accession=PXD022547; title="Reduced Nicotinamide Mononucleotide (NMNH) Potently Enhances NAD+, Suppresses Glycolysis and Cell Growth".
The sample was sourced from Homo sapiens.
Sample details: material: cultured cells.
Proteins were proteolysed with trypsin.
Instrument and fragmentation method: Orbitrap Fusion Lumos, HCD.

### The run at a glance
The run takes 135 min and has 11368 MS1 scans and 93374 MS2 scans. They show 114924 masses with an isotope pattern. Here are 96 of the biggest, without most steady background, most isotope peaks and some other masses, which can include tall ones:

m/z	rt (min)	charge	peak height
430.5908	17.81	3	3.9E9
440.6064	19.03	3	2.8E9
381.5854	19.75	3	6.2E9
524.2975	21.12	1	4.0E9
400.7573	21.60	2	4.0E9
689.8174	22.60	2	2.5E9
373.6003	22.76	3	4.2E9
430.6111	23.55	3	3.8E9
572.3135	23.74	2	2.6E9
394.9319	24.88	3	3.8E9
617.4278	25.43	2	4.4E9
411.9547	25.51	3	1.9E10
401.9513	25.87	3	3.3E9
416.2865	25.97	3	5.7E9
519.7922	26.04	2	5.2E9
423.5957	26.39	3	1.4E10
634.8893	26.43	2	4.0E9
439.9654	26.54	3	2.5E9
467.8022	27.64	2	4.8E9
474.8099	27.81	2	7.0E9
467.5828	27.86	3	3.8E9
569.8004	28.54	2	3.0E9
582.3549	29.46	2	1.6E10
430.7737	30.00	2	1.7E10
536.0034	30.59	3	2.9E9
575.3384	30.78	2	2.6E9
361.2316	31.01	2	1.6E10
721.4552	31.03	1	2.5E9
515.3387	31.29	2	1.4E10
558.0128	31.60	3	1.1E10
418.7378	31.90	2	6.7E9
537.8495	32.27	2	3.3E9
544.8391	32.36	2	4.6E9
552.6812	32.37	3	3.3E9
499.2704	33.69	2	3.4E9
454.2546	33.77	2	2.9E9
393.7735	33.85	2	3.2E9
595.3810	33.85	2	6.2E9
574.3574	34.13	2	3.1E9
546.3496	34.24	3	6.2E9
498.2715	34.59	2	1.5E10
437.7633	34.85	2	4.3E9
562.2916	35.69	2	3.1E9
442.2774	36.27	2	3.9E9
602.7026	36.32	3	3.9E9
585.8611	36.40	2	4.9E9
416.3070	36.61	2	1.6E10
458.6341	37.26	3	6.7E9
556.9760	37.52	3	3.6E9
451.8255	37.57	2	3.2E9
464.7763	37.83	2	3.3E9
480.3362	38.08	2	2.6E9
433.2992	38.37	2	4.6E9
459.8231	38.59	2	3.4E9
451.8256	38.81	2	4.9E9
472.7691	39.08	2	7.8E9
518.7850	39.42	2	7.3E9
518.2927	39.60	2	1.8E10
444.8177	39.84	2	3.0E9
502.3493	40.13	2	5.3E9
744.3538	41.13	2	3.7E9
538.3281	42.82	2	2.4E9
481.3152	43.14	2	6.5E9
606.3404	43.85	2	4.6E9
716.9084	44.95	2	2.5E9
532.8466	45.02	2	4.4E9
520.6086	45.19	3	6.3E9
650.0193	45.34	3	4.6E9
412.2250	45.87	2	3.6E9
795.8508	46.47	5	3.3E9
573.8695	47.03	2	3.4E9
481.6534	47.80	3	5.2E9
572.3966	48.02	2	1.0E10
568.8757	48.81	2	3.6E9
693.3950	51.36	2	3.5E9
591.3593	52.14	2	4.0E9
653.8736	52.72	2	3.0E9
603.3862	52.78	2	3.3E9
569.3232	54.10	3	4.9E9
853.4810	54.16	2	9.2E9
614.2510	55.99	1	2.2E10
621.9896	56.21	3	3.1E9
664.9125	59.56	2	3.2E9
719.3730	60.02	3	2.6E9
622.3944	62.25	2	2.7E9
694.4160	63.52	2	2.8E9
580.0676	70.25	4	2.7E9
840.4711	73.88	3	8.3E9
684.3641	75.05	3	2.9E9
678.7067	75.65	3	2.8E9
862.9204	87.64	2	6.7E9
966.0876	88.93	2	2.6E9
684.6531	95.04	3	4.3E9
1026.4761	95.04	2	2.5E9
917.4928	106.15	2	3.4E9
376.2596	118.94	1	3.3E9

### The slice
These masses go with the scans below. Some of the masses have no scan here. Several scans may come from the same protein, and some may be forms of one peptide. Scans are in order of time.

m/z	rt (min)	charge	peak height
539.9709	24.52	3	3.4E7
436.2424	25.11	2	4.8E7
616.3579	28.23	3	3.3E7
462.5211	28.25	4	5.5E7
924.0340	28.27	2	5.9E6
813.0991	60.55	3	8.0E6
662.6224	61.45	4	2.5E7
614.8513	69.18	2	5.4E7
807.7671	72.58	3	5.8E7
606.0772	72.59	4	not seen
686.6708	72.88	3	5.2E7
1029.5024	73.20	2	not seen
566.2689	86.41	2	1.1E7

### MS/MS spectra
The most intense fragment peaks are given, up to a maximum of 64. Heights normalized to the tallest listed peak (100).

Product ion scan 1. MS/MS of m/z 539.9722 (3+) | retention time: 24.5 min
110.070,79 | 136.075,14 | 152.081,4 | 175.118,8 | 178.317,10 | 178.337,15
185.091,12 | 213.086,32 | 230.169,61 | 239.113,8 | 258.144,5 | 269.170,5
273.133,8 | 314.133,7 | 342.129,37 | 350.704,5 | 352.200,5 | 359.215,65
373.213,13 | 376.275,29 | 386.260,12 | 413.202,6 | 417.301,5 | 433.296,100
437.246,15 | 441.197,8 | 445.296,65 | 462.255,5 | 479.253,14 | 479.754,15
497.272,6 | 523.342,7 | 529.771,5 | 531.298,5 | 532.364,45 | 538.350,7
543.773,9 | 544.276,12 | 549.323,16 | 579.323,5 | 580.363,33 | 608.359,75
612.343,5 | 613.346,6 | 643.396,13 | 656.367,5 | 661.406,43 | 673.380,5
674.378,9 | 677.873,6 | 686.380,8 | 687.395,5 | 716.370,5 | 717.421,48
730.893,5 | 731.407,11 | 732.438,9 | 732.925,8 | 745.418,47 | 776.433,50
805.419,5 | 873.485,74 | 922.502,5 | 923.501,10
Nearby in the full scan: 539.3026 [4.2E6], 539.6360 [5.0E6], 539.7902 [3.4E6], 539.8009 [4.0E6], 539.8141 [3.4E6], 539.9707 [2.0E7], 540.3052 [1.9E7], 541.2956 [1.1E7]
Explained peaks: y1 +K(tmt) (376.275) | y2 +G (433.296) | y3 +V (532.364) | y4 +E (661.406) | y5 +D (776.433) | y6 +P (873.485) | y6²⁺ (437.246) | b2 +SK(tmt) (445.296) | b3 +Y (608.359) | b4 +H (745.418) | b4²⁺ (373.213) | b6²⁺ +PD (479.253) | b7²⁺ +E (543.773) | y4-H2O (643.396) | a2 (417.301) | a3 (580.363) | a4 (717.421) | int(PD-CO) (185.091) | int(PD) (213.086) | int(PDE) (342.129) | int(PDEV) (441.197) | imm(H) (110.070) | imm(Y) (136.075) | whole tag (230.169) | b6²⁺ 13C (479.754)
Proposed sequence: SK(tmt)YHPDEVGK(tmt)
Confidence: 98%
Other contenders: none found
From: Serrate RNA effector molecule homolog (SRRT, Q9BXP5)

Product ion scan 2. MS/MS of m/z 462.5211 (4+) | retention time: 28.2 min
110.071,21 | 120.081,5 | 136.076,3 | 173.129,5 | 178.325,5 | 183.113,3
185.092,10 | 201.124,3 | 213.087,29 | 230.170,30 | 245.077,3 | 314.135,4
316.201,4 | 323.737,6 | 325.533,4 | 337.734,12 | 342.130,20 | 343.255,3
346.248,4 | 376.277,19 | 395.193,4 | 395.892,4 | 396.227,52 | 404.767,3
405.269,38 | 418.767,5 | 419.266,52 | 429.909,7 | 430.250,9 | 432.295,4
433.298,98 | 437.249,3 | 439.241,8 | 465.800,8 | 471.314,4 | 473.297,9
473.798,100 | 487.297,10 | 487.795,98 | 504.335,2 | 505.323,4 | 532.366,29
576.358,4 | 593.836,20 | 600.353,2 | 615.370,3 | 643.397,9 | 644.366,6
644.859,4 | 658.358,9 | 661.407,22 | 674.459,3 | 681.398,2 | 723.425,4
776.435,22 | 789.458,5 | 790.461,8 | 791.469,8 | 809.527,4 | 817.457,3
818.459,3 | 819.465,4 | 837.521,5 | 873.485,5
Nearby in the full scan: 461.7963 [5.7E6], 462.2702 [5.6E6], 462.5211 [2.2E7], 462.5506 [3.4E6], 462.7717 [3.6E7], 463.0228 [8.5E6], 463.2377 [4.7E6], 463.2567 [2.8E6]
Relative to scan 1, the neutral mass is about 229.16 Da heavier. The peaks in common include scan 1's y1, y2, y3, y4, y5, y6 and y6²⁺. Shifted by that mass, divided by the ion's charge: that scan's b2 to 674.459, b3 to 837.521, b4²⁺ to 487.795, b6²⁺ to 593.836, b7²⁺ to 658.358.
Explained peaks: y1 +K(tmt) (376.277) | y2 +G (433.298) | y3 +V (532.366) | y4 +E (661.407) | y5 +D (776.435) | y6 +P (873.485) | y6²⁺ (437.249) | b2 +(tmt)-SK(tmt) (674.459) | b2²⁺ (337.734) | b3 +Y (837.521) | b3²⁺ (419.266) | b4²⁺ +H (487.795) | b4³⁺ (325.533) | b6²⁺ +PD (593.836) | b6³⁺ (396.227) | b7²⁺ +E (658.358) | b7³⁺ (439.241) | y4-H2O (643.397) | a3 (809.527) | int(PD-CO) (185.092) | int(PD) (213.087) | int(DE) (245.077) | int(PDE) (342.130) | imm(H) (110.071) | imm(Y) (136.076) | whole tag (230.170)
Proposed sequence: (tmt)-SK(tmt)YHPDEVGK(tmt)
Confidence: 99%
Other contenders: none found
From: Serrate RNA effector molecule homolog (SRRT, Q9BXP5)

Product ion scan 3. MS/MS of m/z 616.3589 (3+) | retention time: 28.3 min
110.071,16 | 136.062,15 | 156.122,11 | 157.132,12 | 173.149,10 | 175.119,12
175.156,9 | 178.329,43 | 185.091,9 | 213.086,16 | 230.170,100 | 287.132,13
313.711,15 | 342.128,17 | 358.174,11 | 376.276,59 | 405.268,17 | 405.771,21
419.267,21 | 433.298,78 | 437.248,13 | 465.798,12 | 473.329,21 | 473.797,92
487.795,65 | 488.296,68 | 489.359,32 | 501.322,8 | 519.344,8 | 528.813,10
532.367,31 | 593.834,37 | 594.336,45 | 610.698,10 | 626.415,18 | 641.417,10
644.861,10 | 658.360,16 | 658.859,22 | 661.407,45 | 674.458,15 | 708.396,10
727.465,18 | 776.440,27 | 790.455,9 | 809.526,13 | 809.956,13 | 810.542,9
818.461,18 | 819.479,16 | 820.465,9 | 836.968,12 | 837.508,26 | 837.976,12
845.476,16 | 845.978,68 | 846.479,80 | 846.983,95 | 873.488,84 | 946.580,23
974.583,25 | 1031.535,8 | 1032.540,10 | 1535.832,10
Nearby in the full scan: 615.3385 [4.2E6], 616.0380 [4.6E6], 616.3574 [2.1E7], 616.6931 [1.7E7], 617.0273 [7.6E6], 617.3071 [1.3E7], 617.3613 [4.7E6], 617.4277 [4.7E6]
Same neutral mass as scan 2, at another charge and at about the same time. Recurring here: that scan's b7²⁺, y1, y2, y3, y4, y5, y6 and y6²⁺.
Explained peaks: y1 +K(tmt) (376.276) | y2 +G (433.298) | y3 +V (532.367) | y4 +E (661.407) | y5 +D (776.440) | y6 +P (873.488) | y6²⁺ (437.248) | b2 +(tmt)-SK(tmt) (674.458) | b3²⁺ +Y (419.267) | b4 +H (974.583) | b4²⁺ (487.795) | b6²⁺ +PD (593.834) | b7²⁺ +E (658.360) | a3 (809.526) | int(PDE) (342.128) | imm(H) (110.071) | whole tag (230.170) | b4²⁺ 13C (488.296) | b6²⁺ 13C (594.336) | b7²⁺ 13C (658.859)
Proposed sequence: (tmt)-SK(tmt)YHPDEVGK(tmt)
Confidence: 99%
Other contenders: none found
From: Serrate RNA effector molecule homolog (SRRT, Q9BXP5)

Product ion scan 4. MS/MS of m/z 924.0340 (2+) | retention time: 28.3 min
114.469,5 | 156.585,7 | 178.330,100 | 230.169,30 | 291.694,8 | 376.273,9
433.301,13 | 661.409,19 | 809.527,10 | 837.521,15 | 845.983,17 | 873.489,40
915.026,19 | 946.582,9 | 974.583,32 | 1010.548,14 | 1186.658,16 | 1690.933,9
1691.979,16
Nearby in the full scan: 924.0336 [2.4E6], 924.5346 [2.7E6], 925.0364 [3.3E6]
The same neutral mass as scan 3, at another charge and at about the same time. Recurring here: that scan's b4, y1, y2, y4 and y6.
Explained peaks: y1 +K(tmt) (376.273) | y2 +G (433.301) | y4 +EV (661.409) | y6 +PD (873.489) | y7 +H (1010.548) | b3 +(tmt)-SK(tmt)Y (837.521) | b4 +H (974.583) | b6 +PD (1186.658) | a3 (809.527) | a4 (946.582) | p-H2O²⁺ (915.026) | whole tag (230.169)
Proposed sequence: (tmt)-SK(tmt)YHPDEVGK(tmt)
Confidence: 99%
Other contenders: none found
From: Serrate RNA effector molecule homolog (SRRT, Q9BXP5)

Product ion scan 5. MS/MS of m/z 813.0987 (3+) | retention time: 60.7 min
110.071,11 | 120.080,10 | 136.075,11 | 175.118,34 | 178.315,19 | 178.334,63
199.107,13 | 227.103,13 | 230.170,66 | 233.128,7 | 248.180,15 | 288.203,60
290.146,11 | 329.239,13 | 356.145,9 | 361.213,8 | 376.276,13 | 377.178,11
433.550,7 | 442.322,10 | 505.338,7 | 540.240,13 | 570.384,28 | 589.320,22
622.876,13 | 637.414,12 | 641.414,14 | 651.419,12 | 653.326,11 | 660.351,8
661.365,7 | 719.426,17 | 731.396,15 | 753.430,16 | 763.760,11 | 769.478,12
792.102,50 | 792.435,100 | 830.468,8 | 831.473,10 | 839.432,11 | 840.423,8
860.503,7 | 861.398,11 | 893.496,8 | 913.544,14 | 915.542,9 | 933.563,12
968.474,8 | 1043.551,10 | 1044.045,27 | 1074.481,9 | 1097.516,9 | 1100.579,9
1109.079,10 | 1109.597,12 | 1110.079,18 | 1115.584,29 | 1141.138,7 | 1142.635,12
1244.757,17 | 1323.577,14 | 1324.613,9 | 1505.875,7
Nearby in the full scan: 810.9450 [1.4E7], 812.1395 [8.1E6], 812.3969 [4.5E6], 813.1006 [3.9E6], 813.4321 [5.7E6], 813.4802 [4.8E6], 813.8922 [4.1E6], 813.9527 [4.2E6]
Explained peaks: y1 +R (175.118) | y2 +L (288.203) | y8 (861.398) | b1 +(tmt)-M (361.213) | b3 +LD (589.320) | b4 +A (660.351) | b5 +A (731.396) | b6 +V (830.468) | whole tag (230.170)
Proposed sequence: (tmt)-MLDAAVIK(tmt)M(ox)EGGTENDLR
Confidence: 90%
Other contenders: none found
From: Serrate RNA effector molecule homolog (SRRT, Q9BXP5)

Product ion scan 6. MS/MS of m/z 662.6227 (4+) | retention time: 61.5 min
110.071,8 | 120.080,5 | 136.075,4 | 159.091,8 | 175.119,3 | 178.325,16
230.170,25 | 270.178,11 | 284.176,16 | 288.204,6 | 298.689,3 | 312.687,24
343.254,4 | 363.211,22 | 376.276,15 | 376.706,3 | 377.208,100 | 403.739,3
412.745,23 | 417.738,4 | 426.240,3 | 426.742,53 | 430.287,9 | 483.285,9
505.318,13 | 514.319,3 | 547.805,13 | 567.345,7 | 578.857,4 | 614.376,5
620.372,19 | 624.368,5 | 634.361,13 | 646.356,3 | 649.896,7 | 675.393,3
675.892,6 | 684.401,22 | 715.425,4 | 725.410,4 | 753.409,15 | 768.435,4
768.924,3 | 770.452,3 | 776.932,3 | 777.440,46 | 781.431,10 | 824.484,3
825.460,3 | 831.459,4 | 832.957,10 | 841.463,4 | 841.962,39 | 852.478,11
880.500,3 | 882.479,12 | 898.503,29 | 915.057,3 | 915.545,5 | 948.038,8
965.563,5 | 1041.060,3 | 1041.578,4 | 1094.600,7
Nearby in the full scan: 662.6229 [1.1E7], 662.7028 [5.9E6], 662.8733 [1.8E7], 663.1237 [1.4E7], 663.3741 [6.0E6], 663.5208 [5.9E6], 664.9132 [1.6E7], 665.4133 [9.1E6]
Explained peaks: y1 +K(tmt) (376.276) | y2 +E (505.318) | y3 +E (634.361) | y4 +F (781.431) | y5 +T (882.479) | y6²⁺ +K(tmt) (620.372) | y7²⁺ +Q (684.401) | y8²⁺ +W (777.440) | y9²⁺ +E (841.962) | y10²⁺ +L (898.503) | y11²⁺ +V (948.038) | y13²⁺ +GE (1041.060) | b1 +(tmt)-I (343.254) | b2 +S (430.287) | b3 +H (567.345) | b3²⁺ (284.176) | b4 +G (624.368) | b4²⁺ (312.687) | b5 +E (753.409) | b5²⁺ (377.208) | b6 +V (852.478) | b6²⁺ (426.742) | b7 +L (965.563) | b7²⁺ (483.285) | b8 +E (1094.600) | b8²⁺ (547.805) | y7-H2O²⁺ (675.393) | y7-NH3²⁺ (675.892) | y8-H2O²⁺ (768.435) | y8-NH3²⁺ (768.924) | y9-H2O²⁺ (832.957) | b6-H2O²⁺ (417.738) | a5 (725.410) | a6 (824.484) | imm(H) (110.071) | imm(F) (120.080) | imm(W) (159.091) | whole tag (230.170)
Proposed sequence: (tmt)-ISHGEVLEWQK(tmt)TFEEK(tmt)
Confidence: 99%
Other contenders: none found
From: Serrate RNA effector molecule homolog (SRRT, Q9BXP5)

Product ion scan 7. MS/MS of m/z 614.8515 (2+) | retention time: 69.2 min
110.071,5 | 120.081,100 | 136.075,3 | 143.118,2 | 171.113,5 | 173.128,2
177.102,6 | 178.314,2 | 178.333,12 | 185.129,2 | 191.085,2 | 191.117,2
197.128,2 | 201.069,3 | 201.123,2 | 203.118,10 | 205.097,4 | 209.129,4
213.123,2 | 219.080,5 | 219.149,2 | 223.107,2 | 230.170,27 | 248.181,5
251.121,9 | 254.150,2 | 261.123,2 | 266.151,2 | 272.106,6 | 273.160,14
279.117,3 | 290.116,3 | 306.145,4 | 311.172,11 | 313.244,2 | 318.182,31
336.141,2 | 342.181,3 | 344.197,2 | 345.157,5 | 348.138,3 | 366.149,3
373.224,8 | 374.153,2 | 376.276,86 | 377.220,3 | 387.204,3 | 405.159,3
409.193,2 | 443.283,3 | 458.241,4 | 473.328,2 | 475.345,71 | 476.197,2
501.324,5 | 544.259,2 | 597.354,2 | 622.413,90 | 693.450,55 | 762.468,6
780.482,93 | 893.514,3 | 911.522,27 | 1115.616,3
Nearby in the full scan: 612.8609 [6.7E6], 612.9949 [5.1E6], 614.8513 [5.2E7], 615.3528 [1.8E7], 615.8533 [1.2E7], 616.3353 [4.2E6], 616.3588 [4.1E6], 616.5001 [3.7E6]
Explained peaks: y1 +K(tmt) (376.276) | y2 +V (475.345) | y3 +F (622.413) | y4 +A (693.450) | y5 +S (780.482) | y6 +M (911.522) | y8 +GF (1115.616) | b2 +LG (171.113) | b3 +F (318.182) | y5-H2O (762.468) | y6-H2O (893.514) | a2 (143.118) | int(GF-CO) (177.102) | int(MS-CO) (191.085) | int(MS-H2O) (201.069) | int(GF) (205.097) | int(MS) (219.080) | int(FM-CO) (251.121) | int(MSA-H2O) (272.106) | int(FM) (279.117) | int(MSA) (290.116) | int(SAF) (306.145) | int(FMS-H2O) (348.138) | int(FMS) (366.149) | imm(F) (120.081) | whole tag (230.170)
Proposed sequence: LGFMSAFVK(tmt)
Confidence: 99%
Other contenders: none found
From: Dihydrolipoyllysine-residue succinyltransferase component of 2-oxoglutarate dehydrogenase complex, mitochondrial (DLST, P36957)

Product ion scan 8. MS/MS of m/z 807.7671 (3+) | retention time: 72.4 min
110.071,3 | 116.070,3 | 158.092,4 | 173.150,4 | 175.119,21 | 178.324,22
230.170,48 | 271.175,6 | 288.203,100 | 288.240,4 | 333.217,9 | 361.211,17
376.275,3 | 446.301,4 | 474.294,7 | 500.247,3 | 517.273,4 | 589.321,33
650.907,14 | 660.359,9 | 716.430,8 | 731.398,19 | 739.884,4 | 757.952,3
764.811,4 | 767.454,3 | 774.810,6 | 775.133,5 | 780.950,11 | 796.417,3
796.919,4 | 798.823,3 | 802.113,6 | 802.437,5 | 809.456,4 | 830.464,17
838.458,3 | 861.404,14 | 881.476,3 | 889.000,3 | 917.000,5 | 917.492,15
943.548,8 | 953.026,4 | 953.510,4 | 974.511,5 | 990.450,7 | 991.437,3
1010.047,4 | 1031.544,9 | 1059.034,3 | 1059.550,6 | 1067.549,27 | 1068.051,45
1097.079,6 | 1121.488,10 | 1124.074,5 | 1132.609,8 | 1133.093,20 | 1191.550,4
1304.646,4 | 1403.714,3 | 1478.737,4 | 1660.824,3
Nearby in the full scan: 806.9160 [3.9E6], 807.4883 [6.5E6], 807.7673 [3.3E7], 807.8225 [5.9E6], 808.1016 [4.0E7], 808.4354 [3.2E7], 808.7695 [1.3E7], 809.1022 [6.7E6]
Against scan 5, this peptide measures about 15.99 Da lighter. Recurring here: that scan's b1, b3, b4, b5, b6, y1, y2 and y8.
Explained peaks: y1 +R (175.119) | y2 +L (288.203) | y4 +ND (517.273) | y8 (861.404) | y9 +E (990.450) | y10 +M (1121.488) | y11 +K(tmt) (1478.737) | y11²⁺ (739.884) | y12²⁺ +I (796.417) | y14²⁺ +AV (881.476) | y15²⁺ +A (917.000) | y16²⁺ +D (974.511) | b1 +(tmt)-M (361.211) | b2 +L (474.294) | b3 +D (589.321) | b4 +A (660.359) | b5 +A (731.398) | b6 +V (830.464) | b7 +I (943.548) | b8²⁺ +K(tmt) (650.907) | b9²⁺ +M (716.430) | b10²⁺ +E (780.950) | b11²⁺ +G (809.456) | b14²⁺ +GTE (953.026) | b15²⁺ +N (1010.047) | b16²⁺ +D (1067.549) | y1-NH3 (158.092) | y2-NH3 (271.175) | y4-NH3 (500.247) | b16-NH3²⁺ (1059.034) | a1 (333.217) | a2 (446.301) | whole tag (230.170) | y12²⁺ 13C (796.919) | b16²⁺ 13C (1068.051)
Proposed sequence: (tmt)-MLDAAVIK(tmt)MEGGTENDLR
Confidence: 99%
Other contenders: none found
From: Serrate RNA effector molecule homolog (SRRT, Q9BXP5)

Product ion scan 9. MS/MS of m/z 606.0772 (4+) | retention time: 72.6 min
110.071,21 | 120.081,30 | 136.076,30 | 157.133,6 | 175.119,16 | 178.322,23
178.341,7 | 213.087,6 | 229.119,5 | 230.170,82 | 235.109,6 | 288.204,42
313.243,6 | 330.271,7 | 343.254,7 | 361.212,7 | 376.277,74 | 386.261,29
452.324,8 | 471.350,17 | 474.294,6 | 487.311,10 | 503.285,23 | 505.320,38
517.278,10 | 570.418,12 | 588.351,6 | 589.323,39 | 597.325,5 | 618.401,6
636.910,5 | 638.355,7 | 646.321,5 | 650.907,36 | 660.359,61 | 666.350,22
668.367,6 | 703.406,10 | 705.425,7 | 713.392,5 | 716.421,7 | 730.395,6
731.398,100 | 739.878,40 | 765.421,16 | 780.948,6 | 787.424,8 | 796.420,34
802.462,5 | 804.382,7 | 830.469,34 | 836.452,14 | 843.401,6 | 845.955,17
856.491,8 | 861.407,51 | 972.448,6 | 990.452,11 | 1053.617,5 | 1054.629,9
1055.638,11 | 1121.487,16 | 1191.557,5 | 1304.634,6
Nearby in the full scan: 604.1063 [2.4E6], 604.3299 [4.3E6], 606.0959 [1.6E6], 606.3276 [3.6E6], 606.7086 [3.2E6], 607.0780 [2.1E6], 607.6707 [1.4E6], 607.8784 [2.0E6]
The same neutral mass as scan 8, at another charge and at about the same time. Shared peaks include that scan's y1, y2, y4, y8, y9, y10, y11²⁺ and y12²⁺.
Explained peaks: y1 +R (175.119) | y2 +L (288.204) | y4 +ND (517.278) | y5 +E (646.321) | y7 +GT (804.382) | y8 +G (861.407) | y9 +E (990.452) | y10 +M (1121.487) | y11²⁺ +K(tmt) (739.878) | y12²⁺ +I (796.420) | y13²⁺ +V (845.955) | b1 +(tmt)-M (361.212) | b2 +L (474.294) | b3 +D (589.323) | b4 +A (660.359) | b5 +A (731.398) | b6 +V (830.469) | b8²⁺ +IK(tmt) (650.907) | b9²⁺ +M (716.421) | b10²⁺ +E (780.948) | y8-H2O (843.401) | y9-H2O (972.448) | b5-H2O (713.392) | a5 (703.406) | int(LD) (229.119) | int(IK(tmt)) (471.350) | int(VIK(tmt)) (570.418) | whole tag (230.170)
Proposed sequence: (tmt)-MLDAAVIK(tmt)MEGGTENDLR
Confidence: 99%
Other contenders: none found
From: Serrate RNA effector molecule homolog (SRRT, Q9BXP5)

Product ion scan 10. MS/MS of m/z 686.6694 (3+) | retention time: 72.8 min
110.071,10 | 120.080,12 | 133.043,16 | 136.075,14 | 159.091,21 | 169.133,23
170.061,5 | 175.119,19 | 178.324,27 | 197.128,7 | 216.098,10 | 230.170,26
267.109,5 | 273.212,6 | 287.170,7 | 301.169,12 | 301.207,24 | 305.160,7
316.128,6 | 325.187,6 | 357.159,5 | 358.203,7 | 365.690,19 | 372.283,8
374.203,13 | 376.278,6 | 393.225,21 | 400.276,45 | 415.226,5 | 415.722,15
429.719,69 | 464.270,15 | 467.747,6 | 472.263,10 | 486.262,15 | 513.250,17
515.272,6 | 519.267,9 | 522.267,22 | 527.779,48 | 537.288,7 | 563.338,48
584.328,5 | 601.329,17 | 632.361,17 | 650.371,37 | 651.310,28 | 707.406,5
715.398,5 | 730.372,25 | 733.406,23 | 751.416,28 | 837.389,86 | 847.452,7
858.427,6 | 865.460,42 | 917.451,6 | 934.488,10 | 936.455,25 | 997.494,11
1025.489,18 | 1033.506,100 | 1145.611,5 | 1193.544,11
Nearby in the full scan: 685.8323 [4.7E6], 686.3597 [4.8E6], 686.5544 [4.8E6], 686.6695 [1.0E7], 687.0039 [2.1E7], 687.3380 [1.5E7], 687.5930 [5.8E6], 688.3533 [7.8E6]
Explained peaks: y1 +R (175.119) | y3 +AF (393.225) | y4 +E (522.267) | y5 +E (651.310) | y6 +W (837.389) | y7 +V (936.455) | y8 +P (1033.506) | y9 +C(cam) (1193.544) | b1 +(tmt)-A (301.207) | b2 +V (400.276) | b3 +Y (563.338) | b4 +S (650.371) | b5 +T (751.416) | b6 +N (865.460) | b7 +C(cam) (1025.489) | y2-NH3 (305.160) | b4-H2O (632.361) | b5-H2O (733.406) | b6-H2O (847.452) | a1 (273.212) | a2 (372.283) | a7 (997.494) | int(PV-CO) (169.133) | int(PV) (197.128) | int(TN) (216.098) | int(WE) (316.128) | int(C(cam)PV) (357.159) | imm(F) (120.080) | imm(C(cam)) (133.043) | imm(Y) (136.075) | imm(W) (159.091) | whole tag (230.170)
Proposed sequence: (tmt)-AVYSTNC(cam)PVWEEAFR
Confidence: 99%
Other contenders: none found
From: Extended synaptotagmin-1 (ESYT1, Q9BSJ8)

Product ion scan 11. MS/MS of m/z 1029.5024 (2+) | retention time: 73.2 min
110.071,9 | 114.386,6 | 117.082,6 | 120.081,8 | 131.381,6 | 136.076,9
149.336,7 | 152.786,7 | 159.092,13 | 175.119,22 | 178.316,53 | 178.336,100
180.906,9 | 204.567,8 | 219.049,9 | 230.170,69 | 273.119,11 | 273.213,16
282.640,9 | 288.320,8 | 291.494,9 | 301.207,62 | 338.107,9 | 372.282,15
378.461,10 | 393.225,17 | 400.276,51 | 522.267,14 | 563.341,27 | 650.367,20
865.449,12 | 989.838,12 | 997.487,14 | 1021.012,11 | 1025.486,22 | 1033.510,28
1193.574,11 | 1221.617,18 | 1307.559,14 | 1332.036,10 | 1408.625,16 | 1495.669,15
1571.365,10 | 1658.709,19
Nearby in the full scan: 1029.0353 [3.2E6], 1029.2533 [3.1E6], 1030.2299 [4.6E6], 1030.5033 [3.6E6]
Same neutral mass as scan 10, at another charge and at about the same time. Shared peaks include scan 10's b3, b4, b6, b7, y1, y3, y4 and y8.
Explained peaks: y1 +R (175.119) | y3 +AF (393.225) | y4 +E (522.267) | y8 (1033.510) | y10 +NC(cam) (1307.559) | y11 +T (1408.625) | y12 +S (1495.669) | y13 +Y (1658.709) | b1 +(tmt)-A (301.207) | b2 +V (400.276) | b3 +Y (563.341) | b4 +S (650.367) | b6 +TN (865.449) | b7 +C(cam) (1025.486) | b9 +PV (1221.617) | a1 (273.213) | a2 (372.282) | imm(F) (120.081) | imm(Y) (136.076) | imm(W) (159.092) | whole tag (230.170)
Proposed sequence: (tmt)-AVYSTNC(cam)PVWEEAFR
Confidence: 99%
Other contenders: none found
From: Extended synaptotagmin-1 (ESYT1, Q9BSJ8)

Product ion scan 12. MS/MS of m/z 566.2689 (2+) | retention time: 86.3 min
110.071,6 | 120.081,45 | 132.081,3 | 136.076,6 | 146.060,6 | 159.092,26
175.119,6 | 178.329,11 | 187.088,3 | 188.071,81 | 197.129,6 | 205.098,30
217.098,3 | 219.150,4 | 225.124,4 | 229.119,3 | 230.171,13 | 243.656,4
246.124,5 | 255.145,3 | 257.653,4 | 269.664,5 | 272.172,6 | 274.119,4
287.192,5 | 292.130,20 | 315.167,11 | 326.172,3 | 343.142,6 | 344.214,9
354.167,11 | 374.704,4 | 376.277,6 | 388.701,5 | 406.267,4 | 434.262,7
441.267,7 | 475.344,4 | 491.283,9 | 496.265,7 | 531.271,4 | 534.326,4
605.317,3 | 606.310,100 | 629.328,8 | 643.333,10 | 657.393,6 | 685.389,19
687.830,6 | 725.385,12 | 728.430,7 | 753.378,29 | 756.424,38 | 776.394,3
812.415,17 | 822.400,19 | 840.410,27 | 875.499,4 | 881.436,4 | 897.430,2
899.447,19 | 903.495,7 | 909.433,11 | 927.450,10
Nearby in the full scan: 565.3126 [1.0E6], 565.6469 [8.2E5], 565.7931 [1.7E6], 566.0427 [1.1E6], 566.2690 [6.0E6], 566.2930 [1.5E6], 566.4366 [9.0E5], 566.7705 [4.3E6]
Explained peaks: y1 +W (205.098) | y2 +S (292.130) | b1 +(tmt)-G (287.192) | b2 +F (434.262) | b3 +G (491.283) | b4 +D (606.310) | b5 +F (753.378) | b6 +S (840.410) | b7 +S (927.450) | y1-H2O (187.088) | y2-H2O (274.119) | b6-H2O (822.400) | b7-H2O (909.433) | a2 (406.267) | a5 (725.385) | a6 (812.415) | a7 (899.447) | imm(F) (120.081) | imm(W) (159.092) | whole tag (230.171)
Proposed sequence: (tmt)-GFGDFSSW
Confidence: 99%
Other contenders: none found
From: RING-type E3 ubiquitin-protein ligase PPIL2 (PPIL2, Q13356)
Probably co-isolated: (tmt)-FHDFLGDSWGILFSHPR/4 at m/z 565.79, with y1 (175.119) | y2 (272.172) | y4 (496.265) | b3 (629.328) | y5 (643.333) | b4 (776.394)

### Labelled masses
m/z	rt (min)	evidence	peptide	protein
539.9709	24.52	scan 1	SK(tmt)YHPDEVGK(tmt)	SRRT
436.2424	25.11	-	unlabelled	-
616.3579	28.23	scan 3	(tmt)-SK(tmt)YHPDEVGK(tmt)	SRRT
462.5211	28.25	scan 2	(tmt)-SK(tmt)YHPDEVGK(tmt)	SRRT
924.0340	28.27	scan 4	(tmt)-SK(tmt)YHPDEVGK(tmt)	SRRT
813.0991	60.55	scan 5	(tmt)-MLDAAVIK(tmt)M(ox)EGGTENDLR	SRRT
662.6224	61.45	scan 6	(tmt)-ISHGEVLEWQK(tmt)TFEEK(tmt)	SRRT
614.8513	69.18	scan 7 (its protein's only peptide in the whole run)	LGFMSAFVK(tmt)	DLST (rests on one peptide)
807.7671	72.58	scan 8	(tmt)-MLDAAVIK(tmt)MEGGTENDLR	SRRT
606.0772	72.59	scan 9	(tmt)-MLDAAVIK(tmt)MEGGTENDLR	SRRT
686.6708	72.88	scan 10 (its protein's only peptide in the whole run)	(tmt)-AVYSTNC(cam)PVWEEAFR	ESYT1 (rests on one peptide)
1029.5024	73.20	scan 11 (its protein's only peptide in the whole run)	(tmt)-AVYSTNC(cam)PVWEEAFR	ESYT1 (rests on one peptide)
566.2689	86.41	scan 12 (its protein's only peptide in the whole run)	(tmt)-GFGDFSSW	PPIL2 (rests on one peptide)

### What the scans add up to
- Scans 1, 2, 3, 4, 5, 6, 8 and 9: 3 peptides of Serrate RNA effector molecule homolog (SRRT, Q9BXP5). These scans cover residues 199-208, 249-266 and 654-669 of its 876 residues.